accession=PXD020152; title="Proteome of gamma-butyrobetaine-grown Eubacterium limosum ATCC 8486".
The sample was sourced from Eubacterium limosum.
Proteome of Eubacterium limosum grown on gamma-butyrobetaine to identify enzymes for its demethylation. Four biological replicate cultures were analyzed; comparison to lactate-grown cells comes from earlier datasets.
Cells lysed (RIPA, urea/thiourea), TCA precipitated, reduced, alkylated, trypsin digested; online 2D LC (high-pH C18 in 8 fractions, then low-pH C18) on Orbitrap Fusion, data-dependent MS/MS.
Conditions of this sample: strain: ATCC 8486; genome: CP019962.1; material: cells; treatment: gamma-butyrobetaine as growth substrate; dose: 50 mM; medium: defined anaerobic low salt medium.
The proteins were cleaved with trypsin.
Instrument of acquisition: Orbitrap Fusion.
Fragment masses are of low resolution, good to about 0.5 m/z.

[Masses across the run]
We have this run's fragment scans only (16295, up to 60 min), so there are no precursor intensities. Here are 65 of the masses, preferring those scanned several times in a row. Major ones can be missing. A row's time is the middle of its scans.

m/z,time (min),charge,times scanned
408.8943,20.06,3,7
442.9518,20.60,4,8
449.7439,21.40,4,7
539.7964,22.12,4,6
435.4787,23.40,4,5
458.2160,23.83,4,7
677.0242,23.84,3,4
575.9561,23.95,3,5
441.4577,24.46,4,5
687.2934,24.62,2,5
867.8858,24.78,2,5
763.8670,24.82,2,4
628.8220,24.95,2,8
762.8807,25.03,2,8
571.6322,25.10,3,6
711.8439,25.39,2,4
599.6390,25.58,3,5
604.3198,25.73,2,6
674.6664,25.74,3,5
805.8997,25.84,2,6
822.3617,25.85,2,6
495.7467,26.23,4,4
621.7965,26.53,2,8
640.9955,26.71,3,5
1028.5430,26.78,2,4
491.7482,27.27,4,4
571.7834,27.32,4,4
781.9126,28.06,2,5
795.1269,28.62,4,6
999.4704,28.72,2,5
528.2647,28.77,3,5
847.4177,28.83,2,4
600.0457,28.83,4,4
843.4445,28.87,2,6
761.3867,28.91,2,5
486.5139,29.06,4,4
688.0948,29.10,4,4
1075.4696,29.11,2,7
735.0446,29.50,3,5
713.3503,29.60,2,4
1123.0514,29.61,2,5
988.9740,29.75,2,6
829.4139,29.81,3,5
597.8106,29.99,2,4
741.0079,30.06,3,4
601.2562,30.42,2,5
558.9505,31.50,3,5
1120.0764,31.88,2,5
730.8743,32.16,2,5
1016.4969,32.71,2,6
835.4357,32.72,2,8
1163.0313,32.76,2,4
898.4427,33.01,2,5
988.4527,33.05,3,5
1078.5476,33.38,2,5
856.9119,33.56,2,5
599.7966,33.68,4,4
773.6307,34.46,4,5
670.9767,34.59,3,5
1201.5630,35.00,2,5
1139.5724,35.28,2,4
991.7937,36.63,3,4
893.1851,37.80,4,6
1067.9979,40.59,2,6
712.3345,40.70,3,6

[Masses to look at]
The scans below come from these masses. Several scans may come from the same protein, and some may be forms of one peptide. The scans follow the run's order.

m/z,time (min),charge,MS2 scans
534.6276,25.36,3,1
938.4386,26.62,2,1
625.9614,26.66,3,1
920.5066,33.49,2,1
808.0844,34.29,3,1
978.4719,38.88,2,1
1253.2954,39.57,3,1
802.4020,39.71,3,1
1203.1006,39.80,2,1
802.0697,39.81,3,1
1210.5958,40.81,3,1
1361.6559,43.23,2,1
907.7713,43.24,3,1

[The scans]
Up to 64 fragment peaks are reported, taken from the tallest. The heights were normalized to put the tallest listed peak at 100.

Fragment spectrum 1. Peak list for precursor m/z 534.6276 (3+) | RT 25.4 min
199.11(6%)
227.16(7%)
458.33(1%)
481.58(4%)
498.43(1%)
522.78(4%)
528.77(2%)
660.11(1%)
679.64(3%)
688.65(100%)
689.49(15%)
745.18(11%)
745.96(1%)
Assignments:
y4 458.33
y13++ 688.65
y14++ +L 745.18
b2 +IL 227.16
a2 199.11
Top candidate: ILGEKPGSTC(cam)TGLIR - good, 90%
Source protein: Molybdopterin oxidoreductase (B2M23_10135, A0AAC9W354)

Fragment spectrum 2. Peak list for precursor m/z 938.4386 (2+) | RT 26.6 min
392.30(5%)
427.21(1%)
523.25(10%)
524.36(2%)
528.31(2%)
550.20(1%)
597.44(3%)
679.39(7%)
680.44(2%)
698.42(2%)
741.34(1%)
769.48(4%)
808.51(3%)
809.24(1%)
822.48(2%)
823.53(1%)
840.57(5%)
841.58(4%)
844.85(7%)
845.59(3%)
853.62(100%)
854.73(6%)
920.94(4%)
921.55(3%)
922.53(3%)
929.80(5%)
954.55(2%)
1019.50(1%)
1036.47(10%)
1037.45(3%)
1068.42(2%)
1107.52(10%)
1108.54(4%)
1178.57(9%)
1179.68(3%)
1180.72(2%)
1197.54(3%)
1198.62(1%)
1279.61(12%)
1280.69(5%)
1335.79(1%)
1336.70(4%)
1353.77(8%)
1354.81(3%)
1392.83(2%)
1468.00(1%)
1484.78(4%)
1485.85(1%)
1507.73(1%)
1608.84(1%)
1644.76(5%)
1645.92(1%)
Assignments:
y3 +C(cam)GR 392.30
y4 +M 523.25
y6 +GV 679.39
y7 +E 808.51
y8 +N 922.53
y9 +N 1036.47
y10 +A 1107.52
y11 +A 1178.57
y12 +T 1279.61
y13 +I 1392.83
y16++ +PTD 853.62
b6 597.44
b7 +T 698.42
b8 +A 769.48
b9 +A 840.57
b10 +N 954.55
b12 +NE 1197.54
b14 +GV 1353.77
b15 +M 1484.78
b16 +C(cam) 1644.76
y9-NH3 1019.50
b9-H2O 822.48
b14-NH3 1336.70
y4 isotope 524.36
y9 isotope 1037.45
y10 isotope 1108.54
b12 isotope 1198.62
y12 isotope 1280.69
b14 isotope 1354.81
b15 isotope 1485.85
b16 isotope 1645.92
Top candidate: AVPTDITAANNEGVMC(cam)GR - firm, 99%
Source protein: Molybdopterin oxidoreductase (B2M23_10135, A0AAC9W354)

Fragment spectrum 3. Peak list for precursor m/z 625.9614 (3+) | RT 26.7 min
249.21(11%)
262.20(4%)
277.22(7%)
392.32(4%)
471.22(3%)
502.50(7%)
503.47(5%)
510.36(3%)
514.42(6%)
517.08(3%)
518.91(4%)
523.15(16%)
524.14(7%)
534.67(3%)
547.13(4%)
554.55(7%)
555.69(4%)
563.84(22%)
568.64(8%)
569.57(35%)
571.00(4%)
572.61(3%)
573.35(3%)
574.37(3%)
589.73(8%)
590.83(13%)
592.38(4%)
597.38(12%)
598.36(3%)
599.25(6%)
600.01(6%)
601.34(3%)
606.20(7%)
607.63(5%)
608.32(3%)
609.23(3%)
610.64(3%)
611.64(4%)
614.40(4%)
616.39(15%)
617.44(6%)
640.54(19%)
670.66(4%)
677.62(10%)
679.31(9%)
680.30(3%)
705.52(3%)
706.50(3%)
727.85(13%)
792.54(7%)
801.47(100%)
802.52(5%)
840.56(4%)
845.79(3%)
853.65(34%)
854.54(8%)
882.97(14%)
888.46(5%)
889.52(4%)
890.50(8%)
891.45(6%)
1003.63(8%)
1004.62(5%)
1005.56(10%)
Same neutral mass as scan 2, at another charge and at about the same time. The peaks in common include scan 2's b6, b9, y3, y4, y6 and y16++.
Assignments:
y3 +C(cam)GR 392.32
y4 +M 523.15
y6 +GV 679.31
y9++ +NNE 518.91
y11++ +AA 589.73
y12++ +T 640.54
y16++ 853.65
b6 597.38
b9 +TAA 840.56
b14++ 677.62
y4 isotope 524.14
b6 isotope 598.36
Top candidate: AVPTDITAANNEGVMC(cam)GR - good, 90%
Source protein: Molybdopterin oxidoreductase (B2M23_10135, A0AAC9W354)

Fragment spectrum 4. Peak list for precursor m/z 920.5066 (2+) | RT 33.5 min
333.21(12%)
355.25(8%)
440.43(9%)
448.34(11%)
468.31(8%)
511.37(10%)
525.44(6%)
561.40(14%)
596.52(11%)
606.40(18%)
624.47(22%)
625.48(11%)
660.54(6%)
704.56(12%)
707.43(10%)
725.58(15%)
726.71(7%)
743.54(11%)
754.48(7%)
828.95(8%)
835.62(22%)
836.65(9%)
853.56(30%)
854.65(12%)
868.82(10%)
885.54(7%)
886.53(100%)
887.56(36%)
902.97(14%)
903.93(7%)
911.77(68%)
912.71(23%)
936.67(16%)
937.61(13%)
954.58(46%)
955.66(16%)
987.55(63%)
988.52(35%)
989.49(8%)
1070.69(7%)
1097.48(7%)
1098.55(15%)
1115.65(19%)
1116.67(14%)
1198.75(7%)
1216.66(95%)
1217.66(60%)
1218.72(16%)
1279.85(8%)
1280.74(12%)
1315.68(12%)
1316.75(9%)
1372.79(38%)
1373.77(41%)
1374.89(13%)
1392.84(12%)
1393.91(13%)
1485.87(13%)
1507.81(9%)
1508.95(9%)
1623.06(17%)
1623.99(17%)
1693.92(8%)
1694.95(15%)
Assignments:
y3 +N(deam)AK 333.21
y4 +D 448.34
y5 +L 561.40
y6 +V 660.54
y8 +PE 886.53
y9 +T 987.55
y10 +Q 1115.65
y11 +T 1216.66
y12 +V 1315.68
y13 +G 1372.79
y14 +L 1485.87
y14++ 743.54
b4 355.25
b5 +L 468.31
b6 +G 525.44
b7 +V 624.47
b8 +T 725.58
b9 +Q 853.56
b10 +T 954.58
b13 +PEV 1279.85
b14 +L 1392.84
b15 +D 1507.81
b16 +N(deam) 1623.06
b17 +A 1693.92
y10-H2O 1097.48
y10-NH3 1098.55
y11-H2O 1198.75
b7-H2O 606.40
b8-H2O 707.43
b9-H2O 835.62
b10-H2O 936.67
a5 440.43
a7 596.52
precursor-H2O++ 911.77
b7 isotope 625.48
b8 isotope 726.71
b9-H2O isotope 836.65
b9 isotope 854.65
y8 isotope 887.56
b10 isotope 955.66
y9 isotope 988.52
y10 isotope 1116.67
y11 isotope 1217.66
y12 isotope 1316.75
y13 isotope 1373.77
b14 isotope 1393.91
b15 isotope 1508.95
b16 isotope 1623.99
Top candidate: ALGLLGVTQTPEVLDN(deam)AK - firm, 98%
Source protein: Molybdopterin oxidoreductase (B2M23_10135, A0AAC9W354)

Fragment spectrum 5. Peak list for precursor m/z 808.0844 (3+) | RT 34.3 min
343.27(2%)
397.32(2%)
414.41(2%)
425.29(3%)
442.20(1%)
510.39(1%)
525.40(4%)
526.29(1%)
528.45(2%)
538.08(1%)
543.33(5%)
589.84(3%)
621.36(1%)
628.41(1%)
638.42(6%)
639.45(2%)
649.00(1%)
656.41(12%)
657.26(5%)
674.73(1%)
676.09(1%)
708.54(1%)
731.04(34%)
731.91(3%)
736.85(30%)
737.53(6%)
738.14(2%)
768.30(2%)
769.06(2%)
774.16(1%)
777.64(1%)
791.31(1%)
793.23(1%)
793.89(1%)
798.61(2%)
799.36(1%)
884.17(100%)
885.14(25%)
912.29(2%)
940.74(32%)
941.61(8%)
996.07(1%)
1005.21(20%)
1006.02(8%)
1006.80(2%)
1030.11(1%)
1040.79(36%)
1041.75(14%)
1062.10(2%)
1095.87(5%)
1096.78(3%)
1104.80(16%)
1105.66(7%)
Assignments:
y16++ 884.17
y16+++ 589.84
y17++ +I 940.74
y18++ +E 1005.21
y19++ +A 1040.79
y20++ +Q 1104.80
y20+++ 736.85
b3 +TLQ 343.27
b5 +AE 543.33
b6 +I 656.41
b5-H2O 525.40
b6-H2O 638.42
b5-H2O isotope 526.29
b6-H2O isotope 639.45
b6 isotope 657.26
Top candidate: TLQAEIPELMNVEIGSQIHSGR - good, 90%
Source protein: Molybdopterin oxidoreductase (B2M23_10135, A0AAC9W354)

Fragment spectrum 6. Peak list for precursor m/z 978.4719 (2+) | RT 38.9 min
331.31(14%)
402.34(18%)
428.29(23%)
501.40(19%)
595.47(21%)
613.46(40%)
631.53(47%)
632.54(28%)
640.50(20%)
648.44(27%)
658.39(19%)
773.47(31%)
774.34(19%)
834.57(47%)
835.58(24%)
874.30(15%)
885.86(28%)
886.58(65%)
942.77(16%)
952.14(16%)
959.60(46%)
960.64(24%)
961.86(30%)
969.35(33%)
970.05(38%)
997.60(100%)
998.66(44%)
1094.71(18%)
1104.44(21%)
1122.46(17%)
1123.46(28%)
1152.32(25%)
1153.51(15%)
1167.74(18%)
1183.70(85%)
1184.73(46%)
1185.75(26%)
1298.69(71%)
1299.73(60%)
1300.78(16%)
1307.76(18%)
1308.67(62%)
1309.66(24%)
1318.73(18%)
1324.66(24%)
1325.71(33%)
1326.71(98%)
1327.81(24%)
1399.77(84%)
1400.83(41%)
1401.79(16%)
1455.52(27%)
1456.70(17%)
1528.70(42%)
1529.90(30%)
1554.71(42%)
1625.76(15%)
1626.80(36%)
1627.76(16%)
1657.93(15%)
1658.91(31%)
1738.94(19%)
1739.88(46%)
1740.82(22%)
Assignments:
y3 +IAK 331.31
y4 +A 402.34
y5 +V 501.40
y6 +F 648.44
y8 +DA 834.57
y9 +Y 997.60
y10 +W 1183.70
y11 +D 1298.69
y12 +T 1399.77
y13 +E 1528.70
y14 +E 1657.93
b4 428.29
b6 +ET 658.39
b7 +D 773.47
b8 +W 959.60
b9 +Y 1122.46
b11 +DA 1308.67
b13 +FV 1554.71
b14 +A 1625.76
b15 +I 1738.94
b6-H2O 640.50
precursor-H2O++ 969.35
b7 isotope 774.34
y8 isotope 835.58
b8 isotope 960.64
y9 isotope 998.66
y10 isotope 1184.73
y11 isotope 1299.73
b11 isotope 1309.66
y12 isotope 1400.83
y13 isotope 1529.90
Top candidate: GQLEETDWYDAFVAIAK - firm, 99%
Source protein: Molybdopterin oxidoreductase (B2M23_10135, A0AAC9W354)

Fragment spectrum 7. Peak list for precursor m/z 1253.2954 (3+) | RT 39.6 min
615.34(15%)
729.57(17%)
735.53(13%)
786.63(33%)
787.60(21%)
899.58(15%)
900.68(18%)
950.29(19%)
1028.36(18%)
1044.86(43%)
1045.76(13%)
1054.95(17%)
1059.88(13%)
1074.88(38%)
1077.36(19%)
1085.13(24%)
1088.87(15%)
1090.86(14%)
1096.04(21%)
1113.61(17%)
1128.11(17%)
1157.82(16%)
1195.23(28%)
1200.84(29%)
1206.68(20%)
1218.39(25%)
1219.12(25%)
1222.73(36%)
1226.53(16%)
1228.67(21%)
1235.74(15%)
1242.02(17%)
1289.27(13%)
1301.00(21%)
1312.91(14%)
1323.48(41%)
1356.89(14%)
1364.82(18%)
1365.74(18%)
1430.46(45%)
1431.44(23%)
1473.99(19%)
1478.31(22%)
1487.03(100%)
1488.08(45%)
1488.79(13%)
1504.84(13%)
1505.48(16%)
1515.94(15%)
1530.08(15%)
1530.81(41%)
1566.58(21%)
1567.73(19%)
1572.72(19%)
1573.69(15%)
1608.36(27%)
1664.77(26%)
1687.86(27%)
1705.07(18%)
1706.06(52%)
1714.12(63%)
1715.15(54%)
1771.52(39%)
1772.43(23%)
Assignments:
y6 615.34
y7 +N 729.57
y8 +G 786.63
y9 +I 899.58
y14 1504.84
y20++ 1044.86
y25++ 1323.48
b11 1113.61
b12 +L 1226.53
b14++ +KD 735.53
b26++ 1364.82
b27++ +M 1430.46
b28++ +I 1487.03
b30++ +GN 1572.72
b32++ +AL 1664.77
b33++ +V 1714.12
y12-H2O 1228.67
y16-NH3 1687.86
b33-H2O++ or y16 1705.07
y8 isotope 787.60
Top candidate: KAADTPDGLEDLKDSLAALEISEESEMIGNALVNAK - good, 90%
Source protein: Molybdopterin oxidoreductase (B2M23_10135, A0AAC9W354)

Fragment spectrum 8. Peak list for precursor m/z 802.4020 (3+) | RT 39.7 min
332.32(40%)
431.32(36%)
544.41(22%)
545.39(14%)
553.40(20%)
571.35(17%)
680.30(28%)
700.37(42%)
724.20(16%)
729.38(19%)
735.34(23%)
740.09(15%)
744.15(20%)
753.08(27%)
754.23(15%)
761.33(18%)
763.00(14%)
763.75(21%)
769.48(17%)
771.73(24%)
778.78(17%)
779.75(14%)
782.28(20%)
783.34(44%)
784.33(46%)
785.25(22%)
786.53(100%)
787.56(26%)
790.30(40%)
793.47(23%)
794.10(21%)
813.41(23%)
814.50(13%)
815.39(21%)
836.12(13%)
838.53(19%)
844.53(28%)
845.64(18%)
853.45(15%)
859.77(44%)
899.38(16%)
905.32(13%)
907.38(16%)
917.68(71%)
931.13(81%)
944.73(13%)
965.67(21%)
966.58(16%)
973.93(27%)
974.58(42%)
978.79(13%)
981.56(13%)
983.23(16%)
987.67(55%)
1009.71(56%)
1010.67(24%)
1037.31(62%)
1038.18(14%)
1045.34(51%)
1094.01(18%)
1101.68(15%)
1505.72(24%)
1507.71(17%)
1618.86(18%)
Assignments:
y3 +NAK 332.32
y4 +V 431.32
y5 +L 544.41
y7 +NA 729.38
y8 +G 786.53
y14++ 753.08
y17++ +EIS 917.68
y18++ +L 973.93
y19++ +A 1009.71
y20++ +A 1045.34
y21++ +L 1101.68
b6 571.35
b7 +E 700.37
b8 +I 813.41
b14 1505.72
b15 +I 1618.86
b16++ +G 838.53
b18++ +NA 931.13
b19++ +L 987.67
b20++ +V 1037.31
b21++ +N 1094.01
y8-NH3 769.48
b6-H2O 553.40
y8 isotope 787.56
b8 isotope 814.50
Top candidate: DSLAALEISEESEMIGNALVNAK via the M+1 peak - firm, 99%
Source protein: Molybdopterin oxidoreductase (B2M23_10135, A0AAC9W354)

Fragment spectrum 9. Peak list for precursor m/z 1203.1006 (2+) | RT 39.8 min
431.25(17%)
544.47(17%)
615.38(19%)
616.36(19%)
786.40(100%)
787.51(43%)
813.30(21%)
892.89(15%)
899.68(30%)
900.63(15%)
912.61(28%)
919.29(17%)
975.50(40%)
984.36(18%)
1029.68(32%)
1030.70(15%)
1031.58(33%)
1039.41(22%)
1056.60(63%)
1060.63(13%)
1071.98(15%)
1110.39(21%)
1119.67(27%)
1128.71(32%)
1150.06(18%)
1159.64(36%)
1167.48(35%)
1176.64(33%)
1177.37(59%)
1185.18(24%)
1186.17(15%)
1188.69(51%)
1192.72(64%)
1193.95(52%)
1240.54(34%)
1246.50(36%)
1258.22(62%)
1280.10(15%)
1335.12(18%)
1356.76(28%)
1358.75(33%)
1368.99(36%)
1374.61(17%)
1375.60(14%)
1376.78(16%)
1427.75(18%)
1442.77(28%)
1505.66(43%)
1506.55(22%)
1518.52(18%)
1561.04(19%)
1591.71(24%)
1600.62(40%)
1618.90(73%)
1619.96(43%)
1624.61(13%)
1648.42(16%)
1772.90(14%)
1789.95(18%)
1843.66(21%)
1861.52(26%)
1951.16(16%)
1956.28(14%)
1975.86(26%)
Assignments:
y4 431.25
y5 +L 544.47
y6 +A 615.38
y8 +GN 786.40
y9 +I 899.68
y11 +EM 1159.64
y12 +S 1246.50
y15 +SEE 1591.71
b8 813.30
b10 +SE 1029.68
b13 +ESE 1374.61
b14 +M 1505.66
b15 +I 1618.90
b17 +GN 1789.95
b13-H2O 1356.76
b17-NH3 1772.90
y8 isotope 787.51
b14 isotope 1506.55
b15 isotope 1619.96
Top candidate: DSLAALEISEESEMIGNALVNAK via the M+1 peak - firm, 99%
Source protein: Molybdopterin oxidoreductase (B2M23_10135, A0AAC9W354)

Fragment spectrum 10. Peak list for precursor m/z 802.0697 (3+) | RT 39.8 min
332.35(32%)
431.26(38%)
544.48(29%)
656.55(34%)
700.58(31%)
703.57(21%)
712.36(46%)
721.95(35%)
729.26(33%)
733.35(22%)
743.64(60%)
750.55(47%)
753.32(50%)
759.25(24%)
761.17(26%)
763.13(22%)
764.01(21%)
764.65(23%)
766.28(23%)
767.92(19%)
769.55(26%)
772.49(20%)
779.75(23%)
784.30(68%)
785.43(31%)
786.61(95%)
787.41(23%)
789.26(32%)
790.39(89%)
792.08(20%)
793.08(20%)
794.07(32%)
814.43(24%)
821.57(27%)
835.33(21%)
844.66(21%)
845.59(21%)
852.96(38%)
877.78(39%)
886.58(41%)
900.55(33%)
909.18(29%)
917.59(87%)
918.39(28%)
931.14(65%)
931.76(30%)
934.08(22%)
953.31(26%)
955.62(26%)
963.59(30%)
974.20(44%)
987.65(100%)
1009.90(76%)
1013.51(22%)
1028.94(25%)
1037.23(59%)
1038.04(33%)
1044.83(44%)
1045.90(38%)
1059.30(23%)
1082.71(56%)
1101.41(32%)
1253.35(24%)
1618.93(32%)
Compared with scan 7, the neutral mass is about 1353.68 Da lighter. Shared peaks include that scan's y7, y8 and y20++. Moved by the same mass, divided by the ion's charge: scan 7's b32++ to 987.65 (b19++ here), b33++ to 1037.23 (b20++ here).
Assignments:
y3 +NAK 332.35
y4 +V 431.26
y5 +L 544.48
y7 +NA 729.26
y8 +G 786.61
y16++ 852.96
y17++ +E 917.59
y18++ +L 974.20
y19++ +A 1009.90
y20++ +A 1044.83
y21++ +L 1101.41
b7 700.58
b9 +IS 900.55
b15 1618.93
b18++ +GNA 931.14
b19++ +L 987.65
b20++ +V 1037.23
y8-NH3 769.55
y10-NH3 1013.51
b17-H2O++ 886.58
b14++ or y14++ 753.32
y8 isotope 787.41
Top candidate: DSLAALEISEESEMIGNALVNAK - firm, 99%
Source protein: Molybdopterin oxidoreductase (B2M23_10135, A0AAC9W354)

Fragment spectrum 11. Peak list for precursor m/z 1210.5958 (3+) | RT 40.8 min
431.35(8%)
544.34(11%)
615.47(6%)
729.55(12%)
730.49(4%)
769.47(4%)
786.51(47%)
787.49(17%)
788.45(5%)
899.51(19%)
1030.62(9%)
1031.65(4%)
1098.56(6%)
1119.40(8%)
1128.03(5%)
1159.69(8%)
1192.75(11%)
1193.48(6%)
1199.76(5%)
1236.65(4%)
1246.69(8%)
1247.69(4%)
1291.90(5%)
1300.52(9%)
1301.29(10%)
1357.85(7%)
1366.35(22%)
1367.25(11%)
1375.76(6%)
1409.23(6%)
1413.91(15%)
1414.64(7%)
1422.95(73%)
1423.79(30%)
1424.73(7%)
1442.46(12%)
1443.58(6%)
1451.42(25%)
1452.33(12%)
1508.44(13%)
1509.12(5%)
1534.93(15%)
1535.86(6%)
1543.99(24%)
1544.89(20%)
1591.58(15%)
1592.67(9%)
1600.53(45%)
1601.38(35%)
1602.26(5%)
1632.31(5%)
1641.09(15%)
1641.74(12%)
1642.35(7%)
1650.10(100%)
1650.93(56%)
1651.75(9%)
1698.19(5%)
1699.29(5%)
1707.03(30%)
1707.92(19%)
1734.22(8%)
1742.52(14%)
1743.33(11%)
Compared with scan 7, this peptide measures about 128.10 Da lighter. Recurring here: that scan's y6, y7, y8 and y9. Moved by the same mass, divided by the ion's charge: scan 7's b12 to 1098.56 (b11 here), b26++ to 1300.52 (b25++ here), b27++ to 1366.35 (b26++ here), b28++ to 1422.95 (b27++ here), b30++ to 1508.44 (b29++ here).
Assignments:
y4 431.35
y5 +L 544.34
y6 +A 615.47
y7 +N 729.55
y8 +G 786.51
y9 +I 899.51
y10 +M 1030.62
y11 +E 1159.69
y12 +S 1246.69
y13 +E 1375.76
b11 1098.56
b22++ 1128.03
b23++ +E 1192.75
b25++ +SE 1300.52
b26++ +M 1366.35
b27++ +I 1422.95
b28++ +G 1451.42
b29++ +N 1508.44
b30++ +A 1543.99
b31++ +L 1600.53
b32++ +V 1650.10
b33++ +N 1707.03
b34++ +A 1742.52
y8-NH3 769.47
b27-H2O++ 1413.91
b28-H2O++ 1442.46
b30-H2O++ 1534.93
b32-H2O++ 1641.09
y15 or b31-H2O++ 1591.58
y7 isotope 730.49
y8 isotope 787.49
y10 isotope 1031.65
y12 isotope 1247.69
Top candidate: AADTPDGLEDLKDSLAALEISEESEMIGNALVNAK - good, 90%
Source protein: Molybdopterin oxidoreductase (B2M23_10135, A0AAC9W354)

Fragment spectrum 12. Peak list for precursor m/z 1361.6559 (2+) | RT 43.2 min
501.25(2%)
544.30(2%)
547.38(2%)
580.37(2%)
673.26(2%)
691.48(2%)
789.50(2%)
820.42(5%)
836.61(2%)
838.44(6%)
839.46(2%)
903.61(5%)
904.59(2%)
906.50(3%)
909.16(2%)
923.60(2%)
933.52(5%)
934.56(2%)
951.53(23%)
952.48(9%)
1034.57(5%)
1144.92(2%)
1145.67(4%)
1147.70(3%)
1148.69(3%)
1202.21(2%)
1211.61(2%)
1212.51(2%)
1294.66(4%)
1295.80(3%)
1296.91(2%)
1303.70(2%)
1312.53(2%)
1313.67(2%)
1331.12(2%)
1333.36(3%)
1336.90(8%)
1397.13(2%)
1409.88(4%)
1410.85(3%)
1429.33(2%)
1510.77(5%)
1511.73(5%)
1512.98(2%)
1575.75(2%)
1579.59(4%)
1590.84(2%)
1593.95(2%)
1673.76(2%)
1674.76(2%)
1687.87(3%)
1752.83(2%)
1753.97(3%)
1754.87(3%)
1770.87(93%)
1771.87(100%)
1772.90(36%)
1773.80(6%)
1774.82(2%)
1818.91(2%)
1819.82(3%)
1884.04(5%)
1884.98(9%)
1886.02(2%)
Assignments:
y5 547.38
y7 +EI 789.50
y8 +N 903.61
y9 +M 1034.57
y10 +L 1147.70
y13 +TDF 1510.77
y14 +Y 1673.76
y15 +P 1770.87
y16 +I 1884.04
y22++ 1303.70
b5 580.37
b7 +EE 838.44
b8 +I 951.53
b10 +PY 1211.61
b11 +T 1312.53
b14 +DFL 1687.87
b15 +M 1818.91
y15-NH3 1753.97
b7-H2O 820.42
b8-H2O 933.52
b7 isotope 839.46
y8 isotope 904.59
b8-H2O isotope 934.56
b8 isotope 952.48
b11 isotope 1313.67
y13 isotope 1511.73
y14 isotope 1674.76
y15-NH3 isotope 1754.87
y15 isotope 1771.87
Top candidate: DGFLFEEIPYTDFLMNEITGEIK via the M+1 peak - firm, 99%
Source protein: Molybdopterin oxidoreductase (B2M23_10135, A0AAC9W354)

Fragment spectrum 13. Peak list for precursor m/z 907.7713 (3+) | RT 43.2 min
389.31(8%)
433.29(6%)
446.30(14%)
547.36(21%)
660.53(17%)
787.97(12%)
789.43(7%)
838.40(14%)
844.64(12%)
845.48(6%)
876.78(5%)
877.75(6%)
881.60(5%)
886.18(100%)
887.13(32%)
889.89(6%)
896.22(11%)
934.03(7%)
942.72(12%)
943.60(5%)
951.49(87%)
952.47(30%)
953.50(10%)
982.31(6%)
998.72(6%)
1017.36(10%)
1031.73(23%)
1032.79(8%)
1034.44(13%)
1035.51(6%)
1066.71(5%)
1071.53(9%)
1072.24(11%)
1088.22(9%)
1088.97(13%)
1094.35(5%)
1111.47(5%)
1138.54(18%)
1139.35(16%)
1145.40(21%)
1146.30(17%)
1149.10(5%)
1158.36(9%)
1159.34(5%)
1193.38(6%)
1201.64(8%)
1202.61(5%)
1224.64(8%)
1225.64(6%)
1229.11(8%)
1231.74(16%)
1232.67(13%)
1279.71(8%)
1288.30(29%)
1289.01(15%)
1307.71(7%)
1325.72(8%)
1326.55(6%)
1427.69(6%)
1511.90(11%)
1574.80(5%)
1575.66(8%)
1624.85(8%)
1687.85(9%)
Assignments:
y3 +EIK 389.31
y4 +G 446.30
y5 +T 547.36
y6 +I 660.53
y7 +E 789.43
y9 +MN 1034.44
y15++ 886.18
y16++ +I 942.72
y18++ +EE 1071.53
y19++ +F 1145.40
y20++ +L 1201.64
b4 433.29
b7 +FEE 838.40
b8 +I 951.49
b12 1427.69
b13 +F 1574.80
b13++ 787.97
b14 +L 1687.85
b14++ 844.64
b17++ +MNE 1031.73
b18++ +I 1088.22
b19++ +T 1138.54
b21++ +GE 1231.74
b22++ +I 1288.30
b20-H2O++ 1158.36
b8 isotope 952.47
y9 isotope 1035.51
Top candidate: DGFLFEEIPYTDFLMNEITGEIK - firm, 99%
Source protein: Molybdopterin oxidoreductase (B2M23_10135, A0AAC9W354)

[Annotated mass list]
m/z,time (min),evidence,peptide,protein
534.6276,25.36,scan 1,ILGEKPGSTC(cam)TGLIR,Molybdopterin oxidoreductase (A0AAC9W354)
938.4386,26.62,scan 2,AVPTDITAANNEGVMC(cam)GR,Molybdopterin oxidoreductase (A0AAC9W354)
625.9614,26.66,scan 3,AVPTDITAANNEGVMC(cam)GR,Molybdopterin oxidoreductase (A0AAC9W354)
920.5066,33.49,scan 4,ALGLLGVTQTPEVLDN(deam)AK,Molybdopterin oxidoreductase (A0AAC9W354)
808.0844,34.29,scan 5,TLQAEIPELMNVEIGSQIHSGR,Molybdopterin oxidoreductase (A0AAC9W354)
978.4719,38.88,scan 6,GQLEETDWYDAFVAIAK,Molybdopterin oxidoreductase (A0AAC9W354)
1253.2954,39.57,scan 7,KAADTPDGLEDLKDSLAALEISEESEMIGNALVNAK,Molybdopterin oxidoreductase (A0AAC9W354)
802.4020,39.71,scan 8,DSLAALEISEESEMIGNALVNAK via the M+1 peak,Molybdopterin oxidoreductase (A0AAC9W354)
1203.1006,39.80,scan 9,DSLAALEISEESEMIGNALVNAK via the M+1 peak,Molybdopterin oxidoreductase (A0AAC9W354)
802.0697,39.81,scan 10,DSLAALEISEESEMIGNALVNAK,Molybdopterin oxidoreductase (A0AAC9W354)
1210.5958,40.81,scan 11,AADTPDGLEDLKDSLAALEISEESEMIGNALVNAK,Molybdopterin oxidoreductase (A0AAC9W354)
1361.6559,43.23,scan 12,DGFLFEEIPYTDFLMNEITGEIK via the M+1 peak,Molybdopterin oxidoreductase (A0AAC9W354)
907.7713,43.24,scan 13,DGFLFEEIPYTDFLMNEITGEIK,Molybdopterin oxidoreductase (A0AAC9W354)

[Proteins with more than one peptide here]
- Scans 1, 2, 3, 4, 5, 6, 7, 8, 9, 10, 11, 12 and 13: 9 peptides of Molybdopterin oxidoreductase (B2M23_10135, A0AAC9W354). These scans cover residues 715-732, 756-772, 911-946, 993-1010, 1091-1105, 1107-1128 and 1141-1163 of its 1168 residues.